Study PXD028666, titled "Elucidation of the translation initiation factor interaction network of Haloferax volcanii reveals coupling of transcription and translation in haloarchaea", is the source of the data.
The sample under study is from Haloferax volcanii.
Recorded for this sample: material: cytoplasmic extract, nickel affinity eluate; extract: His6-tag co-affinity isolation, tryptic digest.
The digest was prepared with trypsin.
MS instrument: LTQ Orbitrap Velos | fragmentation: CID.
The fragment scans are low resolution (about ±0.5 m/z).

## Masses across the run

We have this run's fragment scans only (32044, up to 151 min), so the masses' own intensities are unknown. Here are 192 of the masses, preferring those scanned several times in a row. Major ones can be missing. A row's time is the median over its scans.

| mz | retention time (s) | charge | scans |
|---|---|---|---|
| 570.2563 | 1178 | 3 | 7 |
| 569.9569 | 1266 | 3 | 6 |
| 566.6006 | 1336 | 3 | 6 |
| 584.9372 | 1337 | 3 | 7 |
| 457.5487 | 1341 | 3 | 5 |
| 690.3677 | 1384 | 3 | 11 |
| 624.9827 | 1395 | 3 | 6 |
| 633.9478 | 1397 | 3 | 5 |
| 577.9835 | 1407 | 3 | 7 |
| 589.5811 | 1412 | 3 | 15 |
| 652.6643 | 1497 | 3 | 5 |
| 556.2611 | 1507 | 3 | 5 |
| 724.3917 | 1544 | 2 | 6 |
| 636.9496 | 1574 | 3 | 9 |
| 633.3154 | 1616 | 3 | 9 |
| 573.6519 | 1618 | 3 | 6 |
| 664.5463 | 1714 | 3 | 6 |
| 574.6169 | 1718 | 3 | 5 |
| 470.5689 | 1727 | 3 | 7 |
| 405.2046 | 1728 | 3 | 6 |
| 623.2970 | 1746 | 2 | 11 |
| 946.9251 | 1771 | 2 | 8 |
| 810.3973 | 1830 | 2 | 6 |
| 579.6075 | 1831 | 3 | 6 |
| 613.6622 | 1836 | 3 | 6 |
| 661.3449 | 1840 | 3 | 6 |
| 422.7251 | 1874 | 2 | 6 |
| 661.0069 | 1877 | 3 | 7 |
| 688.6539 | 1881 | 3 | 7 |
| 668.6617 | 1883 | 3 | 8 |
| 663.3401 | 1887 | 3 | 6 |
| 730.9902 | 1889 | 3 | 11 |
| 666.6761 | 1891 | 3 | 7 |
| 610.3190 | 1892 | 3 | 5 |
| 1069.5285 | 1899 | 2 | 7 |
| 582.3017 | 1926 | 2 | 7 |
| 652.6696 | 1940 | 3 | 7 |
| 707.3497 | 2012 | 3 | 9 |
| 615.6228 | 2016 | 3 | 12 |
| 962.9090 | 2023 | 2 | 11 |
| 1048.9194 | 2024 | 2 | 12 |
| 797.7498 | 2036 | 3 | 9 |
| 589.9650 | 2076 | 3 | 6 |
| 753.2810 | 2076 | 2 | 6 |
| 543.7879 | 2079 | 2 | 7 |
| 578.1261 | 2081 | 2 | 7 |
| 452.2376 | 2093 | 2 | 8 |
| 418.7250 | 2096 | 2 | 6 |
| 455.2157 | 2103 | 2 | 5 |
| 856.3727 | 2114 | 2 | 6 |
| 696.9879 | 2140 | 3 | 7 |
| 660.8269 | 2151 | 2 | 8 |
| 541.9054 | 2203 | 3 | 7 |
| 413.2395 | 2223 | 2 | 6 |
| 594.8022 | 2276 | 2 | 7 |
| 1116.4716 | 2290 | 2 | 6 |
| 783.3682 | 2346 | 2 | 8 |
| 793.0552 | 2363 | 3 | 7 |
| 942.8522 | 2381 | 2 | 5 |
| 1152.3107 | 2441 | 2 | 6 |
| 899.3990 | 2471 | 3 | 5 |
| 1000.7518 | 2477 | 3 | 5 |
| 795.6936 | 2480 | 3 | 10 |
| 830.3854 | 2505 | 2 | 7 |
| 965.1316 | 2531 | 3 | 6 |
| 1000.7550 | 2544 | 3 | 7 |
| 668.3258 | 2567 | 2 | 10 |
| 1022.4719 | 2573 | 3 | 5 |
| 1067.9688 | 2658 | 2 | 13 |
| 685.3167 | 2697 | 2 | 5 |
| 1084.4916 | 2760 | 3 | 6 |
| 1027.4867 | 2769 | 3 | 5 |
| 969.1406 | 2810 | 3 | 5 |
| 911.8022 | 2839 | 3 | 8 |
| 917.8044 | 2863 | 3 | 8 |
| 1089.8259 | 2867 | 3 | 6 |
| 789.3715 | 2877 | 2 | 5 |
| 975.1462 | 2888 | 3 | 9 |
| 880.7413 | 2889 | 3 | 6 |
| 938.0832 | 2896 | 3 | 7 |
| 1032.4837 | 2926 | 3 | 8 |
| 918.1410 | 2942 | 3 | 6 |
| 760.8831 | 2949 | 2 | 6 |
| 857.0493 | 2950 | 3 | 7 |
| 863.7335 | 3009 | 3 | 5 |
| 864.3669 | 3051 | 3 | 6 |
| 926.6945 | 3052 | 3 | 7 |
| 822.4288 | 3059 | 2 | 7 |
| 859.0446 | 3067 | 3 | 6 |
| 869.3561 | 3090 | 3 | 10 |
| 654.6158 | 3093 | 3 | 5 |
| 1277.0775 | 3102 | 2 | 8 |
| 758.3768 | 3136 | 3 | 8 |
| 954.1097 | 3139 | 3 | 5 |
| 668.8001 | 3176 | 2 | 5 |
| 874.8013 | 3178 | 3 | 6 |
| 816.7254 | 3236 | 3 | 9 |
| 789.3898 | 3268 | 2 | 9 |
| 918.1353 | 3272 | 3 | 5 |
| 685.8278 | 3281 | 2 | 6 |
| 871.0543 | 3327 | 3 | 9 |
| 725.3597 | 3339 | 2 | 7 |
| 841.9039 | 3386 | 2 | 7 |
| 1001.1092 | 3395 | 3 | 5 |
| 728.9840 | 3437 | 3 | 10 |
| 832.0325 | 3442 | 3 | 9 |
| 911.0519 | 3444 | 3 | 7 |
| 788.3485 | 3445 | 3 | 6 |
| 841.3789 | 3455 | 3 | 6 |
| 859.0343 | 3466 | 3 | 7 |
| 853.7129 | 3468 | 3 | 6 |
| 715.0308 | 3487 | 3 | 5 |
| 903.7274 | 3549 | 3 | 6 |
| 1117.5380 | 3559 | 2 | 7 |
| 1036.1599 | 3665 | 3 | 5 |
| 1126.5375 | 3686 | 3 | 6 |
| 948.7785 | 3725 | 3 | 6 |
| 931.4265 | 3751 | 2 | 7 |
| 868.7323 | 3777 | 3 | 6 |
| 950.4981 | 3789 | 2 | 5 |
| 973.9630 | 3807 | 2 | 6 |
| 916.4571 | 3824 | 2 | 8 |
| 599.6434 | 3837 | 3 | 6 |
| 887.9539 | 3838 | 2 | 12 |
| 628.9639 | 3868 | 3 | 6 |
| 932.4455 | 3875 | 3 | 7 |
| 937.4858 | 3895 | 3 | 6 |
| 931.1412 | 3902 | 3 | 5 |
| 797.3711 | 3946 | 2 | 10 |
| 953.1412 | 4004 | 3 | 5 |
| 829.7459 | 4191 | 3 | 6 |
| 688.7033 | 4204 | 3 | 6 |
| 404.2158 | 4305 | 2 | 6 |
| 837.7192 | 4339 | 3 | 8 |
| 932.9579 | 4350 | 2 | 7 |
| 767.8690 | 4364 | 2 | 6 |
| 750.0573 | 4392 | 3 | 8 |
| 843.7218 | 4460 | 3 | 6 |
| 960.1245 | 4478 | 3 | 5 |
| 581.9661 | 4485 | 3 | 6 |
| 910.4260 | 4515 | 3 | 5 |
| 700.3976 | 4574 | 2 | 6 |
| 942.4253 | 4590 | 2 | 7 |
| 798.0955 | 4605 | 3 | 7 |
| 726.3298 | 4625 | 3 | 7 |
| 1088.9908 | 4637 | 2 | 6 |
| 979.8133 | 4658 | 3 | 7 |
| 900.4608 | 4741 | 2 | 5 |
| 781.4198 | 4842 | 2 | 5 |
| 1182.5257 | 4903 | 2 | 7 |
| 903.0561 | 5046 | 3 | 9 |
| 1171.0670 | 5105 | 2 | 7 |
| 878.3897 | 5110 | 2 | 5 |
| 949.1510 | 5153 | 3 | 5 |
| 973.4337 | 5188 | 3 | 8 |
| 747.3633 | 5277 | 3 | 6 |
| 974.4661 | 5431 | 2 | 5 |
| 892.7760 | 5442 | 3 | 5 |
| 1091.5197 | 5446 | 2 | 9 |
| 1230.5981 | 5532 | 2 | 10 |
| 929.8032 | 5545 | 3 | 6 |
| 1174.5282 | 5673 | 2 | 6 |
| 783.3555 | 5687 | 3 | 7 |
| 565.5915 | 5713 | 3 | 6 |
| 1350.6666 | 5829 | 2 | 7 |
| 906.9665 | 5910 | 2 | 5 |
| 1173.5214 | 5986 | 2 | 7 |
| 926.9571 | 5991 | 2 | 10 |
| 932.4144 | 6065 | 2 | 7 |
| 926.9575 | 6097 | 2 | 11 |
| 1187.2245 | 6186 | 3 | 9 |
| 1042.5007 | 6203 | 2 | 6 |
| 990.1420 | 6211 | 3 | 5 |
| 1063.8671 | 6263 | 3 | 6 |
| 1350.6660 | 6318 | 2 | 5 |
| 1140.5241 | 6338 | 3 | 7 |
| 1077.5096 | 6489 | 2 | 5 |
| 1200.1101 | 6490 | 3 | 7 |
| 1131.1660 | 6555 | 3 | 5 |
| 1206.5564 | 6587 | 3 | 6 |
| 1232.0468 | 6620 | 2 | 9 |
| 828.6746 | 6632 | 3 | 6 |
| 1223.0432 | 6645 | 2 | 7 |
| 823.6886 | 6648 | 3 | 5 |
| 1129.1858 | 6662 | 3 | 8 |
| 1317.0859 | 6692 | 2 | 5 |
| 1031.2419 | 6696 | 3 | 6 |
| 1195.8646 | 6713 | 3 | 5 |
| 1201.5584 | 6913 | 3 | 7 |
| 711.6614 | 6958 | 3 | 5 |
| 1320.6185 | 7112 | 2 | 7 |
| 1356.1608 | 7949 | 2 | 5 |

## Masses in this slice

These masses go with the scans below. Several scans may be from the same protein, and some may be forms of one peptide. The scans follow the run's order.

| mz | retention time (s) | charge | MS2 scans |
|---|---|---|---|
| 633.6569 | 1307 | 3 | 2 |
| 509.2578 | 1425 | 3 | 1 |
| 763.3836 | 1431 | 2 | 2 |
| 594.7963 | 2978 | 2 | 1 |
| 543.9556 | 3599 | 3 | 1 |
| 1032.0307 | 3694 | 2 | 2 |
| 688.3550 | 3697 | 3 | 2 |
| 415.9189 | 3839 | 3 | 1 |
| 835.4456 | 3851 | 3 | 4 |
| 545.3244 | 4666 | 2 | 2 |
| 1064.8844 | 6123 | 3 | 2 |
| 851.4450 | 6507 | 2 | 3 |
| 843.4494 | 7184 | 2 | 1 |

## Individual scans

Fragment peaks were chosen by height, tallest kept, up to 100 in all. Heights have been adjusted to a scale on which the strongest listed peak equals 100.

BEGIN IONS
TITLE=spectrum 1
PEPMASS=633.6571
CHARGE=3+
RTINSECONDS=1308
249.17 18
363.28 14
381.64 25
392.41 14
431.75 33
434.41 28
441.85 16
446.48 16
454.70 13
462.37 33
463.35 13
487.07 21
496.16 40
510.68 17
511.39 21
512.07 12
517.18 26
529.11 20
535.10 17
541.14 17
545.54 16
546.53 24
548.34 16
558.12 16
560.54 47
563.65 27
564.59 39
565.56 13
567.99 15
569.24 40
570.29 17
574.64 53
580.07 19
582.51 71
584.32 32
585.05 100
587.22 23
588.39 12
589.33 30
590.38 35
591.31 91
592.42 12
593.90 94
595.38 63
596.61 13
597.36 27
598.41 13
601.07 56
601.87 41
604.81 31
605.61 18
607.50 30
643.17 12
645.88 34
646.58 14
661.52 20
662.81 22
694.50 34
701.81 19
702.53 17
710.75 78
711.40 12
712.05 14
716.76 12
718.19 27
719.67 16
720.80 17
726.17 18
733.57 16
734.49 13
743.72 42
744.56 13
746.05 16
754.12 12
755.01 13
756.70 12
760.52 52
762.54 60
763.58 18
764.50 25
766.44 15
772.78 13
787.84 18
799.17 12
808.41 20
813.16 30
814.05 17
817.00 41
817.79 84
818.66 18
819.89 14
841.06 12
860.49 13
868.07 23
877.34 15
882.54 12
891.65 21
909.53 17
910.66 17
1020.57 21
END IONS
Hits:
#1 EHNVEKGDEVTIRTSGK (99%)
Interpreted peaks:
- y4, 392.41
- y8²⁺, 431.75
- y9²⁺, 496.16
- y5, 548.34
- b10²⁺, 569.24
- y12²⁺, 645.88
- y6, 661.52
- y13²⁺, 710.75
- y7, 762.54
- y7 isotope, 763.58
- y15²⁺, 817.00
- b8, 909.53

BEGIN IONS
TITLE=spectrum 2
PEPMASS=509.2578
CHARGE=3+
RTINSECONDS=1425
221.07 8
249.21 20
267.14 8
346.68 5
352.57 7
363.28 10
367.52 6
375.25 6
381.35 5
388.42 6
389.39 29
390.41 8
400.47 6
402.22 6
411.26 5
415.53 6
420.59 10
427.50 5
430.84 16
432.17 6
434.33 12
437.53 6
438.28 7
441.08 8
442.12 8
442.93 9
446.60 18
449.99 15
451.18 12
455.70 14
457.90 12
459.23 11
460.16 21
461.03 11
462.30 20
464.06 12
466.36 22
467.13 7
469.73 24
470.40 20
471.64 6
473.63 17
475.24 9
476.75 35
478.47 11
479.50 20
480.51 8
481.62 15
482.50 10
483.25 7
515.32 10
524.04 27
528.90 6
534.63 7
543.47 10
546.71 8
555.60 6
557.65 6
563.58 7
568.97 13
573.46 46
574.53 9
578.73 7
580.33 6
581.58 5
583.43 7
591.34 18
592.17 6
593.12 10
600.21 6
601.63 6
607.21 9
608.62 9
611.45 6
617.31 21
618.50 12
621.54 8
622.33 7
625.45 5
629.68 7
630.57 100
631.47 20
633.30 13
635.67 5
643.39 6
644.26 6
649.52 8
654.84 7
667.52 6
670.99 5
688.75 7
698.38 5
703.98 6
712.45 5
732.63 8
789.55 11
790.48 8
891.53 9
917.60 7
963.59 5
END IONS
Against scan 1, this peptide measures about 373.20 Da lighter. Shifted by that mass, divided by the ion's charge: scan 1's y7 to 389.39 (y3 here), y12²⁺ to 459.23 (y8²⁺ here), y13²⁺ to 524.04 (y9²⁺ here), y15²⁺ to 630.57 (y11²⁺ here).
Hits:
#1 EHNVEKGDEVTIR (99%)
Interpreted peaks:
- b2, 267.14
- y3, 389.39
- y3 isotope, 390.41
- y8²⁺, 459.23
- b4-H2O, 462.30
- y9²⁺, 524.04
- y10²⁺, 573.46
- b5-H2O, 591.34
- y5, 617.31
- y11²⁺, 630.57
- y7, 789.55
- y8, 917.60

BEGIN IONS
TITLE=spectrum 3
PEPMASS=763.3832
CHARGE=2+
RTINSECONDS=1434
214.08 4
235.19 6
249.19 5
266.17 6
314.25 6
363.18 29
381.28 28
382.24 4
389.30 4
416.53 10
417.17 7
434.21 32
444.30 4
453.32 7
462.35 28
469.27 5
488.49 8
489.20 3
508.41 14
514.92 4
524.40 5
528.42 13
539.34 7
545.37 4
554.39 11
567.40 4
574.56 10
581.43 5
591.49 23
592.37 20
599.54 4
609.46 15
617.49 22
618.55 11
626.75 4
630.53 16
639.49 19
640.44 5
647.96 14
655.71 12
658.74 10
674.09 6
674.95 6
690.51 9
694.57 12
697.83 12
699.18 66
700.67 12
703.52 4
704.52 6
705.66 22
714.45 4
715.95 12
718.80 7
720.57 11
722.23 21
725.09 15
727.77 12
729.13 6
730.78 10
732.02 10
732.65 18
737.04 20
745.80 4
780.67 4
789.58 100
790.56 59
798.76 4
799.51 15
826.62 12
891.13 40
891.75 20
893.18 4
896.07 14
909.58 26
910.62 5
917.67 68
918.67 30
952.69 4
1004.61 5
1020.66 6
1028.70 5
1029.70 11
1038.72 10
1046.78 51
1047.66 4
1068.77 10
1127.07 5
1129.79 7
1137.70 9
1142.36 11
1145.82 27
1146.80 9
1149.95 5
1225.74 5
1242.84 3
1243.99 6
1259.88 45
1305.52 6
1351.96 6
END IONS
The same neutral mass as scan 2, at another charge and at about the same time. The peaks in common include that scan's y5, y7, y8 and y11²⁺.
Hits:
#1 EHNVEKGDEVTIR (99%)
Interpreted peaks:
- b2-H2O, 249.19
- b3, 381.28
- b3 isotope, 382.24
- b4-H2O, 462.35
- y4, 488.49
- a5, 581.43
- b5-H2O, 591.49
- y5-H2O, 599.54
- b5, 609.46
- y5, 617.49
- y5 isotope, 618.55
- y11²⁺, 630.53
- y12²⁺, 699.18
- y6-H2O, 714.45
- b6-NH3, 720.57
- y6, 732.65
- y7, 789.58
- y7 isotope, 790.56
- b8, 909.58
- b8 isotope, 910.62
- y8, 917.67
- y8 isotope, 918.67
- b9-H2O, 1020.66
- y9-H2O, 1028.70
- y9-NH3, 1029.70
- b9, 1038.72
- y9, 1046.78
- y9 isotope, 1047.66
- b10, 1137.70
- y10, 1145.82
- y10 isotope, 1146.80
- y11-NH3, 1242.84
- y11, 1259.88
- b12, 1351.96

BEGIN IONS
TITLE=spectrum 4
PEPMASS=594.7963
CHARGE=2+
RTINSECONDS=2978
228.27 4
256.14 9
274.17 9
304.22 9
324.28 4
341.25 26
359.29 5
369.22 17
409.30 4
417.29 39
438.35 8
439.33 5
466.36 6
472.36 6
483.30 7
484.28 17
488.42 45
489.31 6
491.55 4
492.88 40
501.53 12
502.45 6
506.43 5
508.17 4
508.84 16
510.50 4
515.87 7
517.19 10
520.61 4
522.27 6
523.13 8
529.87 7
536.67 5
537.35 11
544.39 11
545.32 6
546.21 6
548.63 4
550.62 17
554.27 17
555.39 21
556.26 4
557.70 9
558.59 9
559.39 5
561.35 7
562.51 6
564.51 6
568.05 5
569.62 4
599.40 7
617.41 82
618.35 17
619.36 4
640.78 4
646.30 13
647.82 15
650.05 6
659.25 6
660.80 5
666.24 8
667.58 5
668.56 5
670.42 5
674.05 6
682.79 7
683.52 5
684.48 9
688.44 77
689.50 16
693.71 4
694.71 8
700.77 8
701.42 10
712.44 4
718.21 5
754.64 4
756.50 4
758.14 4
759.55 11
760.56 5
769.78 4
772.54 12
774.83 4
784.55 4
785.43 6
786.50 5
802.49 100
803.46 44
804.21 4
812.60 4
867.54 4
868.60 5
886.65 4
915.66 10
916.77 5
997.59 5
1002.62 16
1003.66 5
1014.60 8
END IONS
Hits:
#1 ADSLNAEALER (99%)
Interpreted peaks:
- b3-H2O, 256.14
- b3, 274.17
- y2, 304.22
- a4, 359.29
- b4-H2O, 369.22
- y3, 417.29
- b5-H2O, 483.30
- b5-NH3, 484.28
- y4, 488.42
- y4 isotope, 489.31
- y9-H2O²⁺, 492.88
- a6, 544.39
- b6-H2O, 554.27
- b6-NH3, 555.39
- b6-NH3 isotope, 556.26
- y5-H2O, 599.40
- y5, 617.41
- y5 isotope, 618.35
- y6-H2O, 670.42
- y6, 688.44
- y6 isotope, 689.50
- b7, 701.42
- b8, 772.54
- y7-H2O, 784.55
- y7-NH3, 785.43
- y7, 802.49
- y7 isotope, 803.46
- b9-H2O, 867.54
- y8, 915.66
- y8 isotope, 916.77
- b10-NH3, 997.59
- y9, 1002.62
- y9 isotope, 1003.66
- b10, 1014.60

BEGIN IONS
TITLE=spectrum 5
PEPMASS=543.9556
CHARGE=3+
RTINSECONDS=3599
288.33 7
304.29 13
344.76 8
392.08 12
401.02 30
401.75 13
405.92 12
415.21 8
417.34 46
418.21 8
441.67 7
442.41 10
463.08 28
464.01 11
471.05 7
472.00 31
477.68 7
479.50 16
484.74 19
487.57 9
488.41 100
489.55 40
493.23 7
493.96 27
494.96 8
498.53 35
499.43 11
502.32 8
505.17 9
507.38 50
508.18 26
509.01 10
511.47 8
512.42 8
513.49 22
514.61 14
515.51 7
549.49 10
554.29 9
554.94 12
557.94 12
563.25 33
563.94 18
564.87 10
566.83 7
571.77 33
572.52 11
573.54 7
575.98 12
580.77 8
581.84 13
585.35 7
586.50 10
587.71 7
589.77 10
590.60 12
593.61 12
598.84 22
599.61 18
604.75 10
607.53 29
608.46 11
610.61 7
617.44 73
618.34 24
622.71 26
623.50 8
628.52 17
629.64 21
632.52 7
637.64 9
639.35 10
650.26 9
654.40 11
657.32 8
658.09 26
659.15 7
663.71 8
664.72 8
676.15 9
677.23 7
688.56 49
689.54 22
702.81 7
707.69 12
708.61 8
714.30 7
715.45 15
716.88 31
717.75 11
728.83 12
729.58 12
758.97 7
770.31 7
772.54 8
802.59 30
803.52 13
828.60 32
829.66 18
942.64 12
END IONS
Against scan 4, the neutral mass is about 441.27 Da heavier. Shared peaks include scan 4's y2, y3, y4, y5, y6 and y7. Moved by the same mass: that scan's b3 to 715.45 (b7 here).
Hits:
#1 ATIRADSLNAEALER (99%)
Interpreted peaks:
- y2, 304.29
- y6²⁺, 344.76
- y7²⁺, 401.75
- y3, 417.34
- y3 isotope, 418.21
- b4, 442.41
- b9²⁺, 472.00
- y4, 488.41
- y4 isotope, 489.55
- b10-H2O²⁺, 498.53
- b10²⁺, 507.38
- b5, 513.49
- b11²⁺, 571.77
- b12²⁺, 607.53
- y5, 617.44
- y5 isotope, 618.34
- b6, 628.52
- y6, 688.56
- y6 isotope, 689.54
- b7, 715.45
- y7, 802.59
- y7 isotope, 803.52
- b8, 828.60
- b8 isotope, 829.66
- b9, 942.64

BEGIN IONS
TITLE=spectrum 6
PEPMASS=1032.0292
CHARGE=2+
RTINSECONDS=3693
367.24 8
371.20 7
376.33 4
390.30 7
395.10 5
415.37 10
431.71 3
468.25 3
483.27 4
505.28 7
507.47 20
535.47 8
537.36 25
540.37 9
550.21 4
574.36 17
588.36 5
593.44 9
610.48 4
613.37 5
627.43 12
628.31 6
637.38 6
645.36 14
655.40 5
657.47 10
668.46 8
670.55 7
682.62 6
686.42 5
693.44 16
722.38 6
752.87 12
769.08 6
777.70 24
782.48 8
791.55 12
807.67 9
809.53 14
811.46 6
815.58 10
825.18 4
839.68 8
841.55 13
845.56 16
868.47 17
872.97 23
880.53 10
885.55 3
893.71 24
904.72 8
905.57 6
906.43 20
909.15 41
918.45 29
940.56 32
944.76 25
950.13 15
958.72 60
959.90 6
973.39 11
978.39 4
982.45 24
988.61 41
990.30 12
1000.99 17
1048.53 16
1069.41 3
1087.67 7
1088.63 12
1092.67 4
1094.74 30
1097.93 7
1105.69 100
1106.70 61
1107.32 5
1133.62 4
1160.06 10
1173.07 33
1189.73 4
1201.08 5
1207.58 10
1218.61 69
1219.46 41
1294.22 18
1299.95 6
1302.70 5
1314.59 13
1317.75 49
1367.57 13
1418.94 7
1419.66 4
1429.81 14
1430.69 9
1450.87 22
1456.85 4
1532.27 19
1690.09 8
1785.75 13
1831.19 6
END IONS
Hits:
#1 TSGKGTLTVLPESVNTEDSK (90%)
Interpreted peaks:
- b7-H2O, 627.43
- b7, 645.36
- y6, 693.44
- b9, 845.56
- b10-H2O, 940.56
- b10, 958.72
- b10 isotope, 959.90
- y10-H2O, 1087.67
- y10-NH3, 1088.63
- y10, 1105.69
- y10 isotope, 1106.70
- y11, 1218.61
- y11 isotope, 1219.46
- y12-H2O, 1299.95
- y12, 1317.75
- y13, 1418.94
- a15, 1456.85
- y16, 1690.09

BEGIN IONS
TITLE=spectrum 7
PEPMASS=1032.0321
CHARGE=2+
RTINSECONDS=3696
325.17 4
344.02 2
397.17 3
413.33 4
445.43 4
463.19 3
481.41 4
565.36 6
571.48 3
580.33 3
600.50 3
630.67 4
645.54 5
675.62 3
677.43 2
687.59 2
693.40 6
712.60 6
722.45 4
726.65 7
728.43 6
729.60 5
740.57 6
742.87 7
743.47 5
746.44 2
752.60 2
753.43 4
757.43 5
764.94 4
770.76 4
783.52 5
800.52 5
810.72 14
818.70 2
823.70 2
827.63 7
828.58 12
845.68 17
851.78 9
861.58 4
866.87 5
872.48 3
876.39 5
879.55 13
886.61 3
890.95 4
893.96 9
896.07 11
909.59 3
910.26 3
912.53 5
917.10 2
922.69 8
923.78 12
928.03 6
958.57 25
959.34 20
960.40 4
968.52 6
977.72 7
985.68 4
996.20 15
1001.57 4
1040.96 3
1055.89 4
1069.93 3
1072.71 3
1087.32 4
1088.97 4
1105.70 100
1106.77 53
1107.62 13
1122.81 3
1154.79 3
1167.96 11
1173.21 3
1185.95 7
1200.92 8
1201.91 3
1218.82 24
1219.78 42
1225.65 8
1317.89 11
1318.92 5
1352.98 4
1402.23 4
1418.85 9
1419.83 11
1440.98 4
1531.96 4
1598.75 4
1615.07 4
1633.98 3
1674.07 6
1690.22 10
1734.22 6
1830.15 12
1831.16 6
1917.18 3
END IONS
The same precursor as scan 6 and at about the same time. The peaks in common include that scan's b7, b9, y6, y10, y11, y12, y13 and y16.
Hits:
#1 TSGKGTLTVLPESVNTEDSK (99%)
Interpreted peaks:
- b5-H2O, 413.33
- b7, 645.54
- y6, 693.40
- b8, 746.44
- b9-H2O, 827.63
- b9-NH3, 828.58
- b9, 845.68
- y8-H2O, 861.58
- y8, 879.55
- b11, 1055.89
- y10, 1105.70
- y10 isotope, 1106.77
- y11, 1218.82
- y12, 1317.89
- y12 isotope, 1318.92
- b14-H2O, 1352.98
- y13, 1418.85
- y14, 1531.96
- y15-H2O, 1615.07
- y16, 1690.22
- b18, 1830.15
- b18 isotope, 1831.16
- b19, 1917.18

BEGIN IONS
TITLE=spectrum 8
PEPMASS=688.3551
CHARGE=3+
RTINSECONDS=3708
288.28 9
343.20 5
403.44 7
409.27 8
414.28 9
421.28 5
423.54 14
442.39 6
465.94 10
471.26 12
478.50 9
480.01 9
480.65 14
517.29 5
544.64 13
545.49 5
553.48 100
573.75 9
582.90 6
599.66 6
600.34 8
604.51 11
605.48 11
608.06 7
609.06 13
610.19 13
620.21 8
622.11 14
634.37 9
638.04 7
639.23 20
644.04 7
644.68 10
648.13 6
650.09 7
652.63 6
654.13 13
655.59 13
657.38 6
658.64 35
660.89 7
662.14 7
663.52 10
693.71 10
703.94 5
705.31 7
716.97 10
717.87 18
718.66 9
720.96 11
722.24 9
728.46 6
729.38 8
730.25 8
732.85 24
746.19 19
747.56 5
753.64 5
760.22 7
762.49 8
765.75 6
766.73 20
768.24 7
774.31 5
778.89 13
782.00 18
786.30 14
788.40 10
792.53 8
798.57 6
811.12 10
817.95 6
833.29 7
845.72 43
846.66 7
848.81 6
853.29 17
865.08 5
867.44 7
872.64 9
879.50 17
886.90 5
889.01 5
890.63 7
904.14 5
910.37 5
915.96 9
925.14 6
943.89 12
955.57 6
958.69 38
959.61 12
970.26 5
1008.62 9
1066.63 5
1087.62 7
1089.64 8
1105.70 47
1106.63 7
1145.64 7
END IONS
Hits:
#1 TSGKGTLTVLPESVNTEDSK (90%)
Interpreted peaks:
- b9²⁺, 423.54
- y4, 478.50
- b10²⁺, 480.01
- y10²⁺, 553.48
- y11²⁺, 610.19
- b8-H2O, 728.46
- y14²⁺, 766.73
- y7, 792.53
- y16²⁺ or b9, 845.72
- y8, 879.50
- b10, 958.69
- b10 isotope, 959.61
- y9, 1008.62
- y10, 1105.70
- y10 isotope, 1106.63

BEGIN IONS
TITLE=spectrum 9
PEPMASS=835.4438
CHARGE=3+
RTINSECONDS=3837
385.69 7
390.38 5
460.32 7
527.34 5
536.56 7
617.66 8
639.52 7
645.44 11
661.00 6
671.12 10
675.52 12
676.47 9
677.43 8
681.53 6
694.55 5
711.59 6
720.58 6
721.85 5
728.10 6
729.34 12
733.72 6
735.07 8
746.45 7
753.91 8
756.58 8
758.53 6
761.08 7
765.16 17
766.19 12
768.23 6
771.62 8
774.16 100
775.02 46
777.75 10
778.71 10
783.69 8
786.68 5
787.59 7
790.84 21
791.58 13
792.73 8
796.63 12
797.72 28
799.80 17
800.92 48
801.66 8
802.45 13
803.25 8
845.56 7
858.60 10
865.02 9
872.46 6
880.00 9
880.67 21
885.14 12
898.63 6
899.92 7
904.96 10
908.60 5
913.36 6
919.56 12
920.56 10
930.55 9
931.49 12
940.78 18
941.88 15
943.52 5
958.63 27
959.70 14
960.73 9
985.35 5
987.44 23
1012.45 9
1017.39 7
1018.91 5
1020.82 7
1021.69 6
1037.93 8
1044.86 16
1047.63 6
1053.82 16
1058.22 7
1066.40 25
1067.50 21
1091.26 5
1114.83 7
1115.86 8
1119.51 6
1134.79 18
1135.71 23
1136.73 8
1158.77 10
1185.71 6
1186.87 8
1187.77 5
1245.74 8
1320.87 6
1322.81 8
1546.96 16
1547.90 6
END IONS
Compared with scan 7, this peptide measures about 441.26 Da heavier. Shared peaks include that scan's b7, b8 and b9. Moved by the same mass: that scan's y6 to 1134.79 (y10 here), y8 to 1320.87 (y12 here), y10 to 1546.96 (y14 here).
Hits:
#1 TSGKGTLTVLPESVNTEDSKATIR (99%)
Interpreted peaks:
- b7, 645.44
- y12²⁺, 661.00
- y6, 675.52
- b8, 746.45
- y14-H2O²⁺, 765.16
- y14²⁺, 774.16
- b23³⁺, 777.75
- b9, 845.56
- y16²⁺, 880.00
- y8, 919.56
- b10, 958.63
- b10 isotope, 959.70
- y18²⁺, 987.44
- y9, 1020.82
- y20²⁺, 1066.40
- y10, 1134.79
- y22²⁺, 1158.77
- y12, 1320.87
- y14, 1546.96
- y14 isotope, 1547.90

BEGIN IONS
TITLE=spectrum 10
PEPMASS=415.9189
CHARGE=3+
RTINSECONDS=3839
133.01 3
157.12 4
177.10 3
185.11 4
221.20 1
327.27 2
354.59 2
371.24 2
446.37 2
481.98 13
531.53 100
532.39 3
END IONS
Hits:
#1 AIVAQYVLGRR (90%)
Interpreted peaks:
- b2, 185.11
- y9³⁺, 354.59
- y3-NH3, 371.24
- y8²⁺, 481.98
- y9²⁺, 531.53

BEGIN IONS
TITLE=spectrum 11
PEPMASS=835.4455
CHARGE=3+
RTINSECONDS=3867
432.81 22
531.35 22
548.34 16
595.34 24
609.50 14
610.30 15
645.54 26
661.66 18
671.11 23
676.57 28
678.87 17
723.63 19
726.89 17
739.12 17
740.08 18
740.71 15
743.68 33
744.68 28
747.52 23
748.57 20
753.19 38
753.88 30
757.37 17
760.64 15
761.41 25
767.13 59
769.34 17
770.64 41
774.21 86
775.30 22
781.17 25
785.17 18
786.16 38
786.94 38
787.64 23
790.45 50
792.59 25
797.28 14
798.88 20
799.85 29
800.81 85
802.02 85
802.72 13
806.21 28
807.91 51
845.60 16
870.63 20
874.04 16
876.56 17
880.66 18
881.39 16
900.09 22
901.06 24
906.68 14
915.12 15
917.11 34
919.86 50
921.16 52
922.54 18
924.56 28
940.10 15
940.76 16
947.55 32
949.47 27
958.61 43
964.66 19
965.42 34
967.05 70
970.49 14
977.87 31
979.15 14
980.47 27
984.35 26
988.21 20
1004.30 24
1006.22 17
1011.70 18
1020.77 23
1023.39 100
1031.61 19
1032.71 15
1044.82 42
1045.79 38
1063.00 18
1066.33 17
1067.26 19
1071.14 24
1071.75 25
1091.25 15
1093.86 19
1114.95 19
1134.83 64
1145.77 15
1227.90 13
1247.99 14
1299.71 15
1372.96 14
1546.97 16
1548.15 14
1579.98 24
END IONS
The same precursor as scan 9. The peaks in common include that scan's b9, b10, y8, y9, y10, y14, y14²⁺ and y20²⁺.
Hits:
#1 TSGKGTLTVLPESVNTEDSKATIR (90%)
Interpreted peaks:
- b7, 645.54
- y21³⁺, 753.88
- y14²⁺, 774.21
- y7, 790.45
- b9, 845.60
- y8, 919.86
- b10-H2O, 940.76
- b10, 958.61
- y9, 1020.77
- b20²⁺, 1023.39
- y20²⁺, 1066.33
- y10, 1134.83
- y14, 1546.97
- y14 isotope, 1548.15

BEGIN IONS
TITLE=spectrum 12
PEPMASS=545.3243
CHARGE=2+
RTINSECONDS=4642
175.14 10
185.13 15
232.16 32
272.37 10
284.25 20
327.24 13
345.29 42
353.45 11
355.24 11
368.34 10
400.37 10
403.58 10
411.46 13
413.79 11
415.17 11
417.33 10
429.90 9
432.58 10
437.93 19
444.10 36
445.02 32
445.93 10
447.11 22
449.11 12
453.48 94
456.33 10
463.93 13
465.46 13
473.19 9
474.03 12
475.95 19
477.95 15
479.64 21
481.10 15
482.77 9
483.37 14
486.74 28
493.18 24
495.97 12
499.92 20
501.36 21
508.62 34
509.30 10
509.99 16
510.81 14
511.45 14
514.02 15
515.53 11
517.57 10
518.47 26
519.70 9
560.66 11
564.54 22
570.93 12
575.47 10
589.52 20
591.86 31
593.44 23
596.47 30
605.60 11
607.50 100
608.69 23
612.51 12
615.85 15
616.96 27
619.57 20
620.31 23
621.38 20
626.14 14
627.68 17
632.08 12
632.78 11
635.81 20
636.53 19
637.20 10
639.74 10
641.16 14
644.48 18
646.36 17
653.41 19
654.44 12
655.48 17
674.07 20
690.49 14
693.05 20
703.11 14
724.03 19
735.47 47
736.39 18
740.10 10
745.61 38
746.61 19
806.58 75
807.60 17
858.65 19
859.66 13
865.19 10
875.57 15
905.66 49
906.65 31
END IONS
Hits:
#1 AIVAQYVLGR (99%)
Interpreted peaks:
- y1, 175.14
- b2, 185.13
- y2, 232.16
- b3, 284.25
- a4 or y3-H2O, 327.24
- y3, 345.29
- b4, 355.24
- y4, 444.10
- y8²⁺, 453.48
- b5, 483.37
- y5, 607.50
- y5 isotope, 608.69
- b6, 646.36
- y6, 735.47
- y6 isotope, 736.39
- b7, 745.61
- b7 isotope, 746.61
- y7, 806.58
- y7 isotope, 807.60
- b8, 858.65
- b8 isotope, 859.66
- y8, 905.66
- y8 isotope, 906.65

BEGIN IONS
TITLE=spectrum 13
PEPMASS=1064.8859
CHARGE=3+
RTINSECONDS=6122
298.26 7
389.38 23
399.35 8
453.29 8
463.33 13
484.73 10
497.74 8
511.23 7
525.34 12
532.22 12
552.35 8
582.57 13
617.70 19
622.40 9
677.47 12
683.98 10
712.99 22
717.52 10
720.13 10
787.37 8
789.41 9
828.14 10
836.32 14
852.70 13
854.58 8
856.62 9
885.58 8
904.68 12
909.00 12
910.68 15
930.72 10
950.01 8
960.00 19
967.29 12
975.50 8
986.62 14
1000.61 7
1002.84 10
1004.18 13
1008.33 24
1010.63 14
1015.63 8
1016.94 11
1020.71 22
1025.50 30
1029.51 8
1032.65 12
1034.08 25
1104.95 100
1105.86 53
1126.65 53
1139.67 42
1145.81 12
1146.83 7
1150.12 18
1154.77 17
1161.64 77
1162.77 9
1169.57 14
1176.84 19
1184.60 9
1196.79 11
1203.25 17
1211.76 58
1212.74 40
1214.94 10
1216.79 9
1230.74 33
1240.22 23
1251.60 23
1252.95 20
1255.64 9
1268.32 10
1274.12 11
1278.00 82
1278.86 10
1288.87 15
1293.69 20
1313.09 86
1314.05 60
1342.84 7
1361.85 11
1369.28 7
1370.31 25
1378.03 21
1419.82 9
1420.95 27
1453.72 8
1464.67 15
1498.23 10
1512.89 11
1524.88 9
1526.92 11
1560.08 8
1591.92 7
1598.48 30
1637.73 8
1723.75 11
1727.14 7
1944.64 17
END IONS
Hits:
#1 LGPSTLAMTLPAEWAKEHNVEKGDEVTIR (90%)
Interpreted peaks:
- y3, 389.38
- b7-H2O, 622.40
- y7, 789.41
- y27³⁺, 1008.33
- b19-H2O²⁺, 1015.63
- y17²⁺, 1020.71
- y9-NH3, 1029.51
- y19²⁺, 1104.95
- y10, 1145.81
- y10 isotope, 1146.83
- y21²⁺, 1211.76
- b23²⁺, 1230.74
- y22-H2O²⁺, 1268.32
- b24²⁺, 1288.87
- y23²⁺, 1313.09
- y24²⁺, 1369.28
- y25²⁺, 1419.82
- b27²⁺, 1453.72

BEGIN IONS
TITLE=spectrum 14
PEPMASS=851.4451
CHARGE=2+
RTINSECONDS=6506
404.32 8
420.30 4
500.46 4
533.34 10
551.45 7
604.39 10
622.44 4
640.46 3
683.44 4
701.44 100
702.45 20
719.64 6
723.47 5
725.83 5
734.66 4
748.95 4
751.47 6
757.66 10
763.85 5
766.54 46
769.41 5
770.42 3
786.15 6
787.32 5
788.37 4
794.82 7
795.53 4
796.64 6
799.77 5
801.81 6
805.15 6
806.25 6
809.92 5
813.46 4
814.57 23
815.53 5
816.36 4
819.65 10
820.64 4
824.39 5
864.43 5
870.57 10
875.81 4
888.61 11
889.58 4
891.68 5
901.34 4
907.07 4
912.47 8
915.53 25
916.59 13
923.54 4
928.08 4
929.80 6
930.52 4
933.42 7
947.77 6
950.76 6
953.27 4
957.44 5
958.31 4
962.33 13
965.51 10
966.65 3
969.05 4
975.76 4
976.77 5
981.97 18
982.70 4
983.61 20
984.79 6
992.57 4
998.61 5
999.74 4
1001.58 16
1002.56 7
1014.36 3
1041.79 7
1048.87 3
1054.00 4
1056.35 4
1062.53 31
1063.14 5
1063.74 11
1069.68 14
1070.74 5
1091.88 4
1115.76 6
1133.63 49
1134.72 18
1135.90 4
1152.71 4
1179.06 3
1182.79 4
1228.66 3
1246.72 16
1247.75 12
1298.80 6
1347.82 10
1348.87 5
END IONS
Hits:
#1 LGPSTLAM(ox)TLPAEWAK (99%)
Interpreted peaks:
- y3, 404.32
- y4, 533.34
- b6-H2O, 551.45
- y5, 604.39
- b7-H2O, 622.44
- b7, 640.46
- y6-H2O, 683.44
- y6, 701.44
- y6 isotope, 702.45
- y14-H2O²⁺, 757.66
- y14²⁺, 766.54
- b8-H2O, 769.41
- y7, 814.57
- y7 isotope, 815.53
- b9-H2O, 870.57
- b9, 888.61
- b9 isotope, 889.58
- y8, 915.53
- y8 isotope, 916.59
- b10-H2O, 983.61
- b10-H2O isotope, 984.79
- b10, 1001.58
- b10 isotope, 1002.56
- y9, 1062.53
- y10, 1133.63
- y10 isotope, 1134.72
- y11-H2O, 1228.66
- y11, 1246.72
- y11 isotope, 1247.75
- b13, 1298.80
- y12, 1347.82
- y12 isotope, 1348.87

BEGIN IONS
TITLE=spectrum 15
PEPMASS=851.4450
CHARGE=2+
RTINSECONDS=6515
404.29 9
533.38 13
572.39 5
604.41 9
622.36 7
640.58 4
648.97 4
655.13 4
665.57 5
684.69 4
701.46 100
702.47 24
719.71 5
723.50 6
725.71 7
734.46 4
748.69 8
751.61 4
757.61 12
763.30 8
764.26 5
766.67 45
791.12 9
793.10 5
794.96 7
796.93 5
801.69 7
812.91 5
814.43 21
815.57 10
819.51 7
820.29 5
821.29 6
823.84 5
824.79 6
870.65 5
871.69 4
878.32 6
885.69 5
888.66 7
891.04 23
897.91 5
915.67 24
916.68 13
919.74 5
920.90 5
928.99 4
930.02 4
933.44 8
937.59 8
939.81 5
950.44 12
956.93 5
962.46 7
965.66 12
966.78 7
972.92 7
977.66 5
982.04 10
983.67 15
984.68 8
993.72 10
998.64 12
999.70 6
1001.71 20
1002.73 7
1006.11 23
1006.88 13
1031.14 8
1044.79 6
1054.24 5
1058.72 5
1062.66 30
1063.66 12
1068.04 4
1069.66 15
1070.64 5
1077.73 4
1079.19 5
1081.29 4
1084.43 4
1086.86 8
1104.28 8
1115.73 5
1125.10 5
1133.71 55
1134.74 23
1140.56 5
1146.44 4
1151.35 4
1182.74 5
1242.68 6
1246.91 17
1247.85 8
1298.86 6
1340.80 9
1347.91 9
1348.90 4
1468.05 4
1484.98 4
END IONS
Same precursor as scan 14 and at about the same time. Shared peaks include that scan's y6, y7, y8, y9, y10, y11, y12 and y14²⁺.
Hits:
#1 LGPSTLAM(ox)TLPAEWAK (99%)
Interpreted peaks:
- y3, 404.29
- y4, 533.38
- y5, 604.41
- b7, 640.58
- y6, 701.46
- y6 isotope, 702.47
- y14-H2O²⁺, 757.61
- y14²⁺, 766.67
- y7, 814.43
- y7 isotope, 815.57
- b9-H2O, 870.65
- b9, 888.66
- y8, 915.67
- y8 isotope, 916.68
- b10-H2O, 983.67
- b10-H2O isotope, 984.68
- b10, 1001.71
- b10 isotope, 1002.73
- y9, 1062.66
- y9 isotope, 1063.66
- y10-H2O, 1115.73
- y10, 1133.71
- y10 isotope, 1134.74
- y11, 1246.91
- y11 isotope, 1247.85
- b13, 1298.86
- y12, 1347.91
- y12 isotope, 1348.90
- b14, 1484.98

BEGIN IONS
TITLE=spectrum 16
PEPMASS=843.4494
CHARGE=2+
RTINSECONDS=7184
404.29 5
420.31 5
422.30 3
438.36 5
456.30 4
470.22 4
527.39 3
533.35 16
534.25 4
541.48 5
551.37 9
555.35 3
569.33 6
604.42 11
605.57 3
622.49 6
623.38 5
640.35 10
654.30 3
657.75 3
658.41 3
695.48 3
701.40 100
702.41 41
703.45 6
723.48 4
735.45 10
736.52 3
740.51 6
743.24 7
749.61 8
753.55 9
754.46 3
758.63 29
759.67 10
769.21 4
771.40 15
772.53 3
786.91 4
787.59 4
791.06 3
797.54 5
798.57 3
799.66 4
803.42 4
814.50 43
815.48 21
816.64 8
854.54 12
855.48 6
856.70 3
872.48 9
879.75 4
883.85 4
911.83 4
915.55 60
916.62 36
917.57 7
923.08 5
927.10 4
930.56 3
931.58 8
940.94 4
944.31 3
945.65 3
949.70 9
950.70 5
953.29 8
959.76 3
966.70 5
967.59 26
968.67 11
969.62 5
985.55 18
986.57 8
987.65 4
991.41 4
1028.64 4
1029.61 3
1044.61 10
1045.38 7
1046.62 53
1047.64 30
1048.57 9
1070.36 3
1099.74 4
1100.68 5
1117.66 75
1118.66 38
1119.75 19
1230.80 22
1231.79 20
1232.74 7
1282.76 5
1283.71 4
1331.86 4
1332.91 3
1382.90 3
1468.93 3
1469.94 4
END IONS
Compared with scan 15, this peptide measures about 15.99 Da lighter. The peaks in common include scan 15's b7, y3, y4, y5, y6, y7 and y8. Moved by the same mass: that scan's b9 to 872.48, b10 to 985.55, b13 to 1282.76, b14 to 1468.93, y9 to 1046.62.
Hits:
#1 LGPSTLAMTLPAEWAK (99%)
Interpreted peaks:
- y3, 404.29
- b5-H2O, 438.36
- b5, 456.30
- y4, 533.35
- y4 isotope, 534.25
- a6, 541.48
- b6-H2O, 551.37
- b6, 569.33
- y5, 604.42
- y5 isotope, 605.57
- b7-H2O, 622.49
- b7, 640.35
- y6, 701.40
- y6 isotope, 702.41
- y14-H2O²⁺, 749.61
- b8-H2O, 753.55
- b8-H2O isotope, 754.46
- y14²⁺, 758.63
- b8, 771.40
- b8 isotope, 772.53
- y7-NH3, 797.54
- y7, 814.50
- y7 isotope, 815.48
- b9-H2O, 854.54
- b9-H2O isotope, 855.48
- b9, 872.48
- y8, 915.55
- y8 isotope, 916.62
- b10-H2O, 967.59
- b10-H2O isotope, 968.67
- b10, 985.55
- b10 isotope, 986.57
- y9-H2O, 1028.64
- y9, 1046.62
- y9 isotope, 1047.64
- y10-NH3, 1100.68
- y10, 1117.66
- y10 isotope, 1118.66
- y11, 1230.80
- y11 isotope, 1231.79
- b13, 1282.76
- b13 isotope, 1283.71
- b14, 1468.93

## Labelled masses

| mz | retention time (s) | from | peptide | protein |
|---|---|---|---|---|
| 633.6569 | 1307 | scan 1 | EHNVEKGDEVTIRTSGK | AbrB/MazE/SpoVT family DNA-binding domain-containing protein (A0A558GDY4) |
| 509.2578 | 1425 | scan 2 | EHNVEKGDEVTIR | AbrB/MazE/SpoVT family DNA-binding domain-containing protein (A0A558GDY4) |
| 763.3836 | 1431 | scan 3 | EHNVEKGDEVTIR | AbrB/MazE/SpoVT family DNA-binding domain-containing protein (A0A558GDY4) |
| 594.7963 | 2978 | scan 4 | ADSLNAEALER | AbrB/MazE/SpoVT family DNA-binding domain-containing protein (A0A558GDY4) |
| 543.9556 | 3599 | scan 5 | ATIRADSLNAEALER | AbrB/MazE/SpoVT family DNA-binding domain-containing protein (A0A558GDY4) |
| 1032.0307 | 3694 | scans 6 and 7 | TSGKGTLTVLPESVNTEDSK | AbrB/MazE/SpoVT family DNA-binding domain-containing protein (A0A558GDY4) |
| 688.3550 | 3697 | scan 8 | TSGKGTLTVLPESVNTEDSK | AbrB/MazE/SpoVT family DNA-binding domain-containing protein (A0A558GDY4) |
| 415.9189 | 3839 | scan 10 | AIVAQYVLGRR | AbrB/MazE/SpoVT family DNA-binding domain-containing protein (A0A558GDY4) |
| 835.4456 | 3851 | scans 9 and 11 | TSGKGTLTVLPESVNTEDSKATIR | AbrB/MazE/SpoVT family DNA-binding domain-containing protein (A0A558GDY4) |
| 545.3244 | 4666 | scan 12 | AIVAQYVLGR | AbrB/MazE/SpoVT family DNA-binding domain-containing protein (A0A558GDY4) |
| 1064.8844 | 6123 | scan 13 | LGPSTLAMTLPAEWAKEHNVEKGDEVTIR | AbrB/MazE/SpoVT family DNA-binding domain-containing protein (A0A558GDY4) |
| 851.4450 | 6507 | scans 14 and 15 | LGPSTLAM(ox)TLPAEWAK | AbrB/MazE/SpoVT family DNA-binding domain-containing protein (A0A558GDY4) |
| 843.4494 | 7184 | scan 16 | LGPSTLAMTLPAEWAK | AbrB/MazE/SpoVT family DNA-binding domain-containing protein (A0A558GDY4) |

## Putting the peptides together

- Scans 1, 2, 3, 4, 5, 6, 7, 8, 9, 10, 11, 12, 13, 14, 15 and 16: 10 peptides of AbrB/MazE/SpoVT family DNA-binding domain-containing protein (FQA18_03420, A0A558GDY4). These scans cover residues 9-83 of its 343 residues.